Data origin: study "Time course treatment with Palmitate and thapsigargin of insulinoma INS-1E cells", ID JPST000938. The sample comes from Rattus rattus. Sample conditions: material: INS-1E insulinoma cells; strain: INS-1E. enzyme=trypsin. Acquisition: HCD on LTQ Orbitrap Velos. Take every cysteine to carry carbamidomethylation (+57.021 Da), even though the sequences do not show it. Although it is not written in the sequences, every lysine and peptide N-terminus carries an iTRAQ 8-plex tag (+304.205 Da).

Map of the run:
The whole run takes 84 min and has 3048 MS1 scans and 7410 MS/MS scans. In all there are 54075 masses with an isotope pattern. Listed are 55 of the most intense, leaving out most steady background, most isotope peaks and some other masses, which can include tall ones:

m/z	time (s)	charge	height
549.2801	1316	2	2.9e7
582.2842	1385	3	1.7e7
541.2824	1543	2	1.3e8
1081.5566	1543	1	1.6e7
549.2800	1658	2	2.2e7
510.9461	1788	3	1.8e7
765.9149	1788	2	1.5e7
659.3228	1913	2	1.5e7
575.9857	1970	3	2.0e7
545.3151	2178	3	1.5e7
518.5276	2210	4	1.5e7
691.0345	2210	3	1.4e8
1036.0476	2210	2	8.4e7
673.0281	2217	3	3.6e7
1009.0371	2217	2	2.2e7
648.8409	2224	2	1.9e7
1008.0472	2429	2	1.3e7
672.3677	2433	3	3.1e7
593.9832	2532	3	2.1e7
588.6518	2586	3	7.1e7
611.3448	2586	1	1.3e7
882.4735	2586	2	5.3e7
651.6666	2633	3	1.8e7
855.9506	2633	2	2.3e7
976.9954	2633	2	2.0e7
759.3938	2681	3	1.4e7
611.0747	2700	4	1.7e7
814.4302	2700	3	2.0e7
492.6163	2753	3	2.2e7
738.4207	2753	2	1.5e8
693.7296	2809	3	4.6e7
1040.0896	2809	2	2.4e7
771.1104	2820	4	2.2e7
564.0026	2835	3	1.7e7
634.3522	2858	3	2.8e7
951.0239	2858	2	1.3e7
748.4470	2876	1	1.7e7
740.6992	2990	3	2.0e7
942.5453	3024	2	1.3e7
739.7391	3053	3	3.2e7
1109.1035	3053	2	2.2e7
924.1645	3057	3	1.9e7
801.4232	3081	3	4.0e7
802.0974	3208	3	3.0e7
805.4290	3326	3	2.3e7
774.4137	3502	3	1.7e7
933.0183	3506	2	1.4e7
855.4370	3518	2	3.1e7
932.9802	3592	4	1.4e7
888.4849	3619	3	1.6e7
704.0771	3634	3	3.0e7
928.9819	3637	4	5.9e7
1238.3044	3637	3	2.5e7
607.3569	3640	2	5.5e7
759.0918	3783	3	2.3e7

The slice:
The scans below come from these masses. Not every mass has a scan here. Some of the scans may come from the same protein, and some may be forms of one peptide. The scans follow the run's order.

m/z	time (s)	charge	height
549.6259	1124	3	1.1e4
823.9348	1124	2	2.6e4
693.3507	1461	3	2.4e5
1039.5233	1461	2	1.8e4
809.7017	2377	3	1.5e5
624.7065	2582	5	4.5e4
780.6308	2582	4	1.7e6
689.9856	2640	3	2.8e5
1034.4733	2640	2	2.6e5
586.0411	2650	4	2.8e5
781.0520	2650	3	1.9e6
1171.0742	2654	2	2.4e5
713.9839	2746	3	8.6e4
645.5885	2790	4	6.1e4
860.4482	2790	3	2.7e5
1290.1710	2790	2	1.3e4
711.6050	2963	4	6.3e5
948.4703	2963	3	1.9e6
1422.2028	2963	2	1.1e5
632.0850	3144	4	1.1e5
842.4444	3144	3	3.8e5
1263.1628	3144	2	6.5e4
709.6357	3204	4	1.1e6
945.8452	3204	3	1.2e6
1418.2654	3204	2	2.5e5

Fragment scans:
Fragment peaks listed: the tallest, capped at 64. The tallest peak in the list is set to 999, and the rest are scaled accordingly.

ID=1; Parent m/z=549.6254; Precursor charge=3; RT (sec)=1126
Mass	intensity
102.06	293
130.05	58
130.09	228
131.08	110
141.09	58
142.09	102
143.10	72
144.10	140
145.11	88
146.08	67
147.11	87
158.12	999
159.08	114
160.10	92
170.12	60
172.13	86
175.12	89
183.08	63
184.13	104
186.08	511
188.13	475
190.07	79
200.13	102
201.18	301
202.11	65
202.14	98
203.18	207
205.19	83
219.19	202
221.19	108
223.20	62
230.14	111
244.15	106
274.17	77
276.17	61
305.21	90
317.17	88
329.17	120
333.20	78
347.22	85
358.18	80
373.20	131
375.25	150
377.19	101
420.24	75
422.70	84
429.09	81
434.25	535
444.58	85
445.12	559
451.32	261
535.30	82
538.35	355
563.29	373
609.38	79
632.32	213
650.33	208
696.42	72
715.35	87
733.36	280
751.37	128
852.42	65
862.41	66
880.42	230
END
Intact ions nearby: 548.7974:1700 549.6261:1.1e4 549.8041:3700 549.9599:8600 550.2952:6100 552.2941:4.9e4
Candidate: EESTEASASK [99%]
From: Histocompatibility 13 (Predicted), isoform CRA_d (Hm13, A6KHP9, Rattus norvegicus)
Fragment annotation:
434.25 → b1
563.29 → b2
538.35 → y2
102.06 → imm(E)
733.36 → b4-H2O
451.32 → y1
880.42 → b5
632.32 → b3-H2O
650.33 → b3
751.37 → b4
305.21 → cleaved tag
535.30 → a2
609.38 → y3
696.42 → y4
862.41 → b5-H2O
852.42 → a5

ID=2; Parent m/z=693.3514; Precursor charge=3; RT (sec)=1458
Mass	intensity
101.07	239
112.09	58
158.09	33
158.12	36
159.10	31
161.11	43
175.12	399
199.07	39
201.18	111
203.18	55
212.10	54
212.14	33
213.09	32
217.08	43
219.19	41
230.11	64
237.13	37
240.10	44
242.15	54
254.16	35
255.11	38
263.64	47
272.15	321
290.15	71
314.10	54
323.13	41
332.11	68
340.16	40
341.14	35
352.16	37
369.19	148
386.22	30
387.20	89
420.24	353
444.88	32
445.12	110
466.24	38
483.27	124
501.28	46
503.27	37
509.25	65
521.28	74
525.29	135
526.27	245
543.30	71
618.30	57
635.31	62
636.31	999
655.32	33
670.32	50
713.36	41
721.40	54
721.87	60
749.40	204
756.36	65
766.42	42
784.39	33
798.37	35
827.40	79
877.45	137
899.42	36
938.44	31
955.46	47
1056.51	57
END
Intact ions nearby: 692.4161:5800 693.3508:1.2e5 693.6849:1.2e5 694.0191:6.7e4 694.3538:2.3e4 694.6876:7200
Candidate: DTDLQQTQATEPRDR [99%]
From: Microtubule-associated protein 1A (Map1a, P34926, Rattus norvegicus)
Fragment annotation:
636.31 → b3
175.12 → y1
420.24 → b1
272.15 → y4 2+
526.27 → y4-NH3
101.07 → imm(Q)
749.40 → b4
369.19 → int PRD
877.45 → b5
525.29 → y4-H2O
387.20 → y6 2+
827.40 → y7-NH3
521.28 → b2
543.30 → y4
290.15 → y2
756.36 → y6-NH3
230.11 → int QT
721.87 → y12 2+
112.09 → imm(R-NH3)
618.30 → b3-H2O
1056.51 → y9-NH3
212.10 → int QT-H2O
242.15 → int LQ
721.40 → a4
263.64 → y4-NH3 2+
955.46 → y8-NH3
217.08 → int TD
713.36 → y12-NH3 2+
199.07 → int TD-H2O
503.27 → b2-H2O
254.16 → int PR
655.32 → y5-NH3
158.09 → y1-NH3

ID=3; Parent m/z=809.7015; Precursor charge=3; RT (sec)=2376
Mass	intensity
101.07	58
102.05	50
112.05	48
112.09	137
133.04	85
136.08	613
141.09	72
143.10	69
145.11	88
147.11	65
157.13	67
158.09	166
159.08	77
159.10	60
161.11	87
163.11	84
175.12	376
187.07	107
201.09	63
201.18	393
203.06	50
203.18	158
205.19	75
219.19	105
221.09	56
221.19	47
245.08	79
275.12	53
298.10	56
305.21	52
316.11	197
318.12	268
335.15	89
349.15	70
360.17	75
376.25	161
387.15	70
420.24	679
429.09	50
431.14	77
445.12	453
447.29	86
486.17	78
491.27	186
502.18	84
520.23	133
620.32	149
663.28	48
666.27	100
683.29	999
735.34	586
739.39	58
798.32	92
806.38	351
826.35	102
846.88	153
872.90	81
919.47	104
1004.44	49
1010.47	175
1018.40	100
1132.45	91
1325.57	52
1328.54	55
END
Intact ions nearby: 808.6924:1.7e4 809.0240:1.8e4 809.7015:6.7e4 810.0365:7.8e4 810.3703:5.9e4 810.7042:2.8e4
Candidate: DAEDAIYGRNGYDYGQCR [99%]
From: Serine/arginine-rich splicing factor 9 (Srsf9, Q5PPI1, Rattus norvegicus)
Fragment annotation:
683.29 → y5
420.24 → b1
136.08 → imm(Y)
735.34 → b4
175.12 → y1
806.38 → b5
318.12 → y2-NH3
316.11 → int AED
491.27 → b2
158.09 → y1-NH3
846.88 → y14 2+
620.32 → b3
112.09 → imm(R-NH3)
520.23 → y4
187.07 → int DA
919.47 → b6
1018.40 → y8
666.27 → y5-NH3
798.32 → y6
1132.45 → y9
335.15 → y2
133.04 → imm(C(cam))
872.90 → b13 2+
245.08 → int ED
159.08 → int DA-CO
387.15 → int AEDA
349.15 → int YGQ
201.09 → int AE
101.07 → imm(Q)
298.10 → int AED-H2O
221.09 → int YG
1328.54 → y11-NH3
305.21 → cleaved tag
102.05 → imm(E)
1004.44 → y17 2+

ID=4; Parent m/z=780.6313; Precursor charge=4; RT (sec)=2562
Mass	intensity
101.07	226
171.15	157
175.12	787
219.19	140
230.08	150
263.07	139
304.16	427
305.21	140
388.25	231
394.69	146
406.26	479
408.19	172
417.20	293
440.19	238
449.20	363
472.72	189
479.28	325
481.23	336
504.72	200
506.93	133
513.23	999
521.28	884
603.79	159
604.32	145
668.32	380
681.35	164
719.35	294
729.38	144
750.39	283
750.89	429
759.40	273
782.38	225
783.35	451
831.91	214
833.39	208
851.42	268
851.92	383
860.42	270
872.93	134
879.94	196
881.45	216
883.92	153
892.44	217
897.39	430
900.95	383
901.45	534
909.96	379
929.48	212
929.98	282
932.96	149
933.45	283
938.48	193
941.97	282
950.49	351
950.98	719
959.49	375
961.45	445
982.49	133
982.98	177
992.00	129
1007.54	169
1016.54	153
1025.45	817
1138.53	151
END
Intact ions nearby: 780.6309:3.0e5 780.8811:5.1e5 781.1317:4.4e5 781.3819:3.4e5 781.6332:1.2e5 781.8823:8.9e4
Candidate: TDM[Oxidation]DNQIVVSDYAQM[Oxidation]DRVLREER [99%]
From: T-complex protein 1 subunit delta (Cct4, Q7TPB1, Rattus norvegicus)
Fragment annotation:
521.28 → b2
1025.45 → b6
175.12 → y1
406.26 → b1
783.35 → b4
961.45 → b6-CH4SO
897.39 → b5
304.16 → y2
668.32 → b3
909.96 → y15-CH4SO 2+
479.28 → y7 2+
719.35 → b4-CH4SO
933.45 → y15-NH3 2+
941.97 → y15 2+
860.42 → y14-CH4SO 2+
101.07 → imm(Q)
782.38 → y12-H2O 2+
892.44 → y14 2+
833.39 → b5-CH4SO
982.98 → y16-NH3 2+
883.92 → y14-NH3 2+
1138.53 → b7
932.96 → y15-H2O 2+
604.32 → b3-CH4SO
305.21 → cleaved tag
982.49 → b22 3+

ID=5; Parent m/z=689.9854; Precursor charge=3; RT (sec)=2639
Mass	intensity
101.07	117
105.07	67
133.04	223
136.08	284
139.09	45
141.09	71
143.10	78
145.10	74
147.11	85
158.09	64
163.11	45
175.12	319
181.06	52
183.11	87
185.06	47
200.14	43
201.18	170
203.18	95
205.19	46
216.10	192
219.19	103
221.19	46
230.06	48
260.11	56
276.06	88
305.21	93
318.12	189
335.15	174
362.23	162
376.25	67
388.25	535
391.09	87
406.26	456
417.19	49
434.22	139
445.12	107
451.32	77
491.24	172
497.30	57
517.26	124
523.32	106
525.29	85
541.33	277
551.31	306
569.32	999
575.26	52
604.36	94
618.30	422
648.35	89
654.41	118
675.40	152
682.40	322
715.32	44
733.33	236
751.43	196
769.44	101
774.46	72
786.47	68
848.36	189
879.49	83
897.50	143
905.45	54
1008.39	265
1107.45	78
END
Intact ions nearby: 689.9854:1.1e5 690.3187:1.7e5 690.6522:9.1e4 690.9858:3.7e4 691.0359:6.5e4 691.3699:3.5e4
Candidate: TYISQVCDDTM[Oxidation]VCR [99%]
From: Armadillo repeat-containing X-linked protein 1 (Armcx1, Q5U310, Rattus norvegicus)
Fragment annotation:
569.32 → b2
406.26 → b1
618.30 → y5-CH4SO
682.40 → b3
175.12 → y1
551.31 → b2-H2O
136.08 → imm(Y)
541.33 → a2
1008.39 → y8-CH4SO
733.33 → y6-CH4SO
133.04 → imm(C(cam))
751.43 → b4-H2O
216.10 → int SQ
848.36 → y7-CH4SO
318.12 → y2-NH3
335.15 → y2
897.50 → b5
434.22 → y3
517.26 → y4-CH4SO
654.41 → a3
101.07 → imm(Q)
769.44 → b4
305.21 → cleaved tag
276.06 → int CD
391.09 → int CDD
879.49 → b5-H2O
1107.45 → y9-CH4SO
158.09 → y1-NH3
260.11 → int VC
417.19 → y3-NH3

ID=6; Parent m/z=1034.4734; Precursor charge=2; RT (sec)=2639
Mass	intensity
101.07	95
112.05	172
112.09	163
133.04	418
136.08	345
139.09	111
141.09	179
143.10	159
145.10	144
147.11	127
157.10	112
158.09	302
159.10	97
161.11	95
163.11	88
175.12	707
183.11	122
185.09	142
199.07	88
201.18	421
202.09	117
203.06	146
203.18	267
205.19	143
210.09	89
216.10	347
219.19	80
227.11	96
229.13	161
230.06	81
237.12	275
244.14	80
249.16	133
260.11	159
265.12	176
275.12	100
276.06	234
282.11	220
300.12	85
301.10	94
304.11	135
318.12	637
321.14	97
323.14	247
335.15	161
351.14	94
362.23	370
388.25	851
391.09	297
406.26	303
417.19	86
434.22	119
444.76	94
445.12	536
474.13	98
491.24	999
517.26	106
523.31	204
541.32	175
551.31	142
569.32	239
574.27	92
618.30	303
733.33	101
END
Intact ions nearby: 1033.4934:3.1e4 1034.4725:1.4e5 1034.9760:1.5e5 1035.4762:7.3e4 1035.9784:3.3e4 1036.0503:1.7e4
Same neutral mass as scan 5, in a different charge state and at about the same time. Recurring here: scan 5's b1, b2, y1, y2 and y3.
Candidate: TYISQVCDDTM[Oxidation]VCR [90%]
From: Armadillo repeat-containing X-linked protein 1 (Armcx1, Q5U310, Rattus norvegicus)
Fragment annotation:
175.12 → y1
318.12 → y2-NH3
133.04 → imm(C(cam))
136.08 → imm(Y)
618.30 → y5-CH4SO
406.26 → b1
158.09 → y1-NH3
391.09 → int CDD
569.32 → b2
541.32 → a2
112.09 → imm(R-NH3)
335.15 → y2
551.31 → b2-H2O
434.22 → y3
517.26 → y4-CH4SO
733.33 → y6-CH4SO
101.07 → imm(Q)
417.19 → y3-NH3

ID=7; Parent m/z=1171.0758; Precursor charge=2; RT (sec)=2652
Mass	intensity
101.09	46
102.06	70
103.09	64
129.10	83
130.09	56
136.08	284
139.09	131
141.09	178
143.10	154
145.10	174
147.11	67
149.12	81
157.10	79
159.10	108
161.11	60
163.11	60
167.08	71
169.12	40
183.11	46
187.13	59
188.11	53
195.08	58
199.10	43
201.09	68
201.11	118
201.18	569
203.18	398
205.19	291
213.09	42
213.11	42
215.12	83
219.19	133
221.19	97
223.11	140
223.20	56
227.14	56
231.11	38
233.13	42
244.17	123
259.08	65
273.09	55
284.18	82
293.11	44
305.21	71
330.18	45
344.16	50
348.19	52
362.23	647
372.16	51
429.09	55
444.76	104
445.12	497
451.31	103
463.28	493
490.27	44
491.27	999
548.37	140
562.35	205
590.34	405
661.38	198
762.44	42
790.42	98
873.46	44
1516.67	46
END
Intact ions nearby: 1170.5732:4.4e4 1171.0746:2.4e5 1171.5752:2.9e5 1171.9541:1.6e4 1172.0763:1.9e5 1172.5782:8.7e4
Candidate: GEVAEM[Oxidation]FSYEESNPK [99%]
From: Histocompatibility 13 (Predicted), isoform CRA_d (Hm13, A6KHP9, Rattus norvegicus)
Fragment annotation:
491.27 → b2
362.23 → b1
463.28 → a2
590.34 → b3
136.08 → imm(Y)
562.35 → a3
661.38 → b4
548.37 → y2
451.31 → y1
790.42 → b5
305.21 → cleaved tag
102.06 → imm(E)
873.46 → b6-CH4SO

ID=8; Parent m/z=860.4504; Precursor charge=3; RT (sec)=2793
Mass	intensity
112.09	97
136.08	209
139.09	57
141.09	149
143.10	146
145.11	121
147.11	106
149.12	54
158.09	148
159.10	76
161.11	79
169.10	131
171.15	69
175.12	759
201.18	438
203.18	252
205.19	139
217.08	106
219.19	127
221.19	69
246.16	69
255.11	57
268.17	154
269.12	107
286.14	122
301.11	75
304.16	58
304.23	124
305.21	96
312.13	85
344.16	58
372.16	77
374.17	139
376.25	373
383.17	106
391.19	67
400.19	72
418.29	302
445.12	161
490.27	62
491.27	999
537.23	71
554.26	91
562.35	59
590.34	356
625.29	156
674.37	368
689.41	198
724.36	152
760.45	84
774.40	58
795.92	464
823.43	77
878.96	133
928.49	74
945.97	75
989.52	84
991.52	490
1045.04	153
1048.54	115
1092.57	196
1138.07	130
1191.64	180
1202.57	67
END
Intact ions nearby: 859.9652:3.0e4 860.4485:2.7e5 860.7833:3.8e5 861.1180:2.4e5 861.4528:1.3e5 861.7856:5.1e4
Candidate: ADVVANDAGDRVTPAVVAYSER [99%]
From: Heat shock 70 kDa protein 14 (Hspa14, Q6AYB4, Rattus norvegicus)
Fragment annotation:
491.27 → b2
175.12 → y1
991.52 → y9
795.92 → y15 2+
376.25 → b1
674.37 → y12 2+
590.34 → b3
136.08 → imm(Y)
689.41 → b4
1092.57 → y10
1191.64 → y11
625.29 → y5
268.17 → int PAV
1045.04 → y20 2+
724.36 → y6
158.09 → y1-NH3
374.17 → y3-NH3
878.96 → b15 2+
169.10 → int PA
217.08 → int SE
112.09 → imm(R-NH3)
305.21 → cleaved tag
554.26 → y4
760.45 → b5
989.52 → b7
823.43 → y7
301.11 → int AND
945.97 → y18 2+
928.49 → b16 2+
400.19 → int AGDR
537.23 → y4-NH3
391.19 → y3
562.35 → a3
304.16 → y2

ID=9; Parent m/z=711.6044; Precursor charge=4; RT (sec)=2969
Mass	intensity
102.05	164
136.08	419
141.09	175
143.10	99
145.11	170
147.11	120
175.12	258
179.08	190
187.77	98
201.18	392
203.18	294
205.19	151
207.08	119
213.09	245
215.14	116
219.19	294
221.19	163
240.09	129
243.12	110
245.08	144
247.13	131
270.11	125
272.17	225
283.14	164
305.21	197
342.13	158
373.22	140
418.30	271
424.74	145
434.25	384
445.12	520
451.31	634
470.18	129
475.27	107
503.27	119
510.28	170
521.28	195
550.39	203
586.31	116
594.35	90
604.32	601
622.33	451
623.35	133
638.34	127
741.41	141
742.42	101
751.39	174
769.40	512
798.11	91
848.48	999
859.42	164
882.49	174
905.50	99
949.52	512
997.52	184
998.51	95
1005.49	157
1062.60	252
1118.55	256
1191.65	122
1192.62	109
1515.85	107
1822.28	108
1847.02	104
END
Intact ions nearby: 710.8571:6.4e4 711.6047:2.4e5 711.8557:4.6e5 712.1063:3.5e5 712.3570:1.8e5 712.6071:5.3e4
Candidate: ESTFLDEGPDEQEITPLQHTPR [99%]
From: Microtubule-associated protein 1A (Map1a, P34926, Rattus norvegicus)
Fragment annotation:
848.48 → y7
604.32 → b3-H2O
769.40 → b4
949.52 → y8
622.33 → b3
434.25 → b1
175.12 → y1
1062.60 → y9
213.09 → int PD
272.17 → y2
305.21 → cleaved tag
521.28 → b2
997.52 → b6
751.39 → b4-H2O
882.49 → b5
510.28 → y4
102.05 → imm(E)
859.42 → y15 2+
342.13 → int PDE
424.74 → y7 2+
245.08 → int DE
741.41 → a4
373.22 → y3
247.13 → y4-NH3 2+
470.18 → int PDEQ
638.34 → y5
270.11 → int GPD
1191.65 → y10
503.27 → b2-H2O
215.14 → int IT
475.27 → y8 2+
742.42 → a4 iso1
998.51 → b6 iso1
594.35 → a3

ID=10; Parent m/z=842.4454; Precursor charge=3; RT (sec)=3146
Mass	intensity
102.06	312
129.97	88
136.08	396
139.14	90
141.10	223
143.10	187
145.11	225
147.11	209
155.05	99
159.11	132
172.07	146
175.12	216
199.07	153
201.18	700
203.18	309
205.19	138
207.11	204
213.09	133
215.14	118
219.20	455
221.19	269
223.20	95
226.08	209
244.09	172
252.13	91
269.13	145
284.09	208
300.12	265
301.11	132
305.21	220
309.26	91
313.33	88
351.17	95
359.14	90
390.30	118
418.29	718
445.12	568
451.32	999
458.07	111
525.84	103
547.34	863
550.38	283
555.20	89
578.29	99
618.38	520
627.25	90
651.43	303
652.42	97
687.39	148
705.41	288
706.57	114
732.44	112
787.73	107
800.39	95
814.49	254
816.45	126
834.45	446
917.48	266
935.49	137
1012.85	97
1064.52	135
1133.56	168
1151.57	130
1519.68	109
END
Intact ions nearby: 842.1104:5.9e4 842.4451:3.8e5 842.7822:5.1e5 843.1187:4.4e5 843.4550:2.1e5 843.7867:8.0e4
Candidate: LEASETESFGNEIYTVK [99%]
From: mRNA cap guanine-N(7) methyltransferase (Rnmt, Q5U2U7, Rattus norvegicus)
Fragment annotation:
451.32 → y1
547.34 → b2
418.29 → b1
618.38 → b3
834.45 → b5
136.08 → imm(Y)
102.06 → imm(E)
651.43 → y3
705.41 → b4
550.38 → y2
917.48 → b6-H2O
814.49 → y4
305.21 → cleaved tag
226.08 → int NE-H2O
244.09 → int NE
1133.56 → b8-H2O
687.39 → b4-H2O
172.07 → int GN
935.49 → b6
1064.52 → b7
301.11 → int GNE
1151.57 → b8
816.45 → b5-H2O
390.30 → a1
652.42 → y3 iso1

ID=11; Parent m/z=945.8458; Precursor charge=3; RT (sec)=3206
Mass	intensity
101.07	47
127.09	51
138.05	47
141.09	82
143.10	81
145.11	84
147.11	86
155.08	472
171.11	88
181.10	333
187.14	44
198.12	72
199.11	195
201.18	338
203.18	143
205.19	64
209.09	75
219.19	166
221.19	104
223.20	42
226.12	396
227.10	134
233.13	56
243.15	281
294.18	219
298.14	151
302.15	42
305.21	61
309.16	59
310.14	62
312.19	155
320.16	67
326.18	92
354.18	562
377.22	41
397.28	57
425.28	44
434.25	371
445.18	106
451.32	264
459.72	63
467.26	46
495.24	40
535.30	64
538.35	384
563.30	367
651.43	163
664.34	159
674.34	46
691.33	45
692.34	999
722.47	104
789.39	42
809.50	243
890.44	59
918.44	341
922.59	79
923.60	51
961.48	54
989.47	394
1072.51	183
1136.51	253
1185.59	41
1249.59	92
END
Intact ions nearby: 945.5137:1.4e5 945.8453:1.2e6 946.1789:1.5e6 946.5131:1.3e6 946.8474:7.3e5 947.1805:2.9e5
Candidate: EEEPEAM[Oxidation]LPGAQPTLISAISK [99%]
From: Fatty acid synthase (Fasn, P12785, Rattus norvegicus)
Fragment annotation:
692.34 → b3
354.18 → int PGAQ
155.08 → int PG
226.12 → int QP
989.47 → b6
538.35 → y2
434.25 → b1
563.30 → b2
918.44 → b5
181.10 → int PT-H2O
451.32 → y1
1136.51 → b7
809.50 → y5
294.18 → int PTL-H2O
199.11 → int PT
1072.51 → b7-CH4SO
651.43 → y3
664.34 → a3
312.19 → int PTL
298.14 → int PEA
227.10 → int EP
445.18 → int PEAM[Oxidation]
722.47 → y4
1249.59 → b8
171.11 → int PT-CO
922.59 → y6
209.09 → int EP-H2O
198.12 → int QP-CO
535.30 → a2
305.21 → cleaved tag
890.44 → a5
961.48 → a6
127.09 → int PG-CO
923.60 → y6 iso1
101.07 → imm(Q)
674.34 → b3-H2O
425.28 → int PTLI
789.39 → b4
1185.59 → b8-CH4SO

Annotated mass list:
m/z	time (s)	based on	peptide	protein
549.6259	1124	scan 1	EESTEASASK	Hm13
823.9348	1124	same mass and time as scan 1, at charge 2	EESTEASASK	Hm13
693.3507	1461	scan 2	DTDLQQTQATEPRDR	Map1a
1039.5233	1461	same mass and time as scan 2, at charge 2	DTDLQQTQATEPRDR	Map1a
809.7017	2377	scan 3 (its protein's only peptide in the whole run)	DAEDAIYGRNGYDYGQCR	Srsf9 (rests on one peptide)
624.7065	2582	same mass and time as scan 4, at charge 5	TDM[Oxidation]DNQIVVSDYAQM[Oxidation]DRVLREER	Cct4
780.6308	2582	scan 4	TDM[Oxidation]DNQIVVSDYAQM[Oxidation]DRVLREER	Cct4
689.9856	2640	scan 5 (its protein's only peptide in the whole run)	TYISQVCDDTM[Oxidation]VCR	Armcx1 (rests on one peptide)
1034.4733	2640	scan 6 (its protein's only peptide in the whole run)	TYISQVCDDTM[Oxidation]VCR	Armcx1 (rests on one peptide)
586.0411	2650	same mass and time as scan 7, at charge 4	GEVAEM[Oxidation]FSYEESNPK	Hm13
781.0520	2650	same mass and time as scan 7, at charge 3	GEVAEM[Oxidation]FSYEESNPK	Hm13
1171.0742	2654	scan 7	GEVAEM[Oxidation]FSYEESNPK	Hm13
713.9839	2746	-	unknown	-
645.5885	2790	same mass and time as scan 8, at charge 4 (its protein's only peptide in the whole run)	ADVVANDAGDRVTPAVVAYSER	Hspa14 (rests on one peptide)
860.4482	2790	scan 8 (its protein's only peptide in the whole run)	ADVVANDAGDRVTPAVVAYSER	Hspa14 (rests on one peptide)
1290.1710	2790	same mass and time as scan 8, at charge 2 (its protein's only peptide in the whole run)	ADVVANDAGDRVTPAVVAYSER	Hspa14 (rests on one peptide)
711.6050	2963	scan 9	ESTFLDEGPDEQEITPLQHTPR	Map1a
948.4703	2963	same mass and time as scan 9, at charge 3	ESTFLDEGPDEQEITPLQHTPR	Map1a
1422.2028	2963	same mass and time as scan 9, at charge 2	ESTFLDEGPDEQEITPLQHTPR	Map1a
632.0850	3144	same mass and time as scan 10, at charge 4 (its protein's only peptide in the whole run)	LEASETESFGNEIYTVK	Rnmt (rests on one peptide)
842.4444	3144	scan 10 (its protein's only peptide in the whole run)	LEASETESFGNEIYTVK	Rnmt (rests on one peptide)
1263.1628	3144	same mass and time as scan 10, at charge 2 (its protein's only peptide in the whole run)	LEASETESFGNEIYTVK	Rnmt (rests on one peptide)
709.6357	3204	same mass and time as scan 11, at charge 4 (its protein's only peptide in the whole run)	EEEPEAM[Oxidation]LPGAQPTLISAISK	Fasn (rests on one peptide)
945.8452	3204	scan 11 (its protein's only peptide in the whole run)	EEEPEAM[Oxidation]LPGAQPTLISAISK	Fasn (rests on one peptide)
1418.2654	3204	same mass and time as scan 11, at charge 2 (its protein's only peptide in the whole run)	EEEPEAM[Oxidation]LPGAQPTLISAISK	Fasn (rests on one peptide)

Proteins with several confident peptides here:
- Scans 1 and 7: 2 peptides of Histocompatibility 13 (Predicted), isoform CRA_d (Hm13, A6KHP9, Rattus norvegicus). These scans cover residues 338-352 and 362-371 of its 378 residues.
- Scans 2 and 9: 2 peptides of Microtubule-associated protein 1A (Map1a, P34926, Rattus norvegicus). These scans cover residues 1426-1440 and 1693-1714 of its 2774 residues.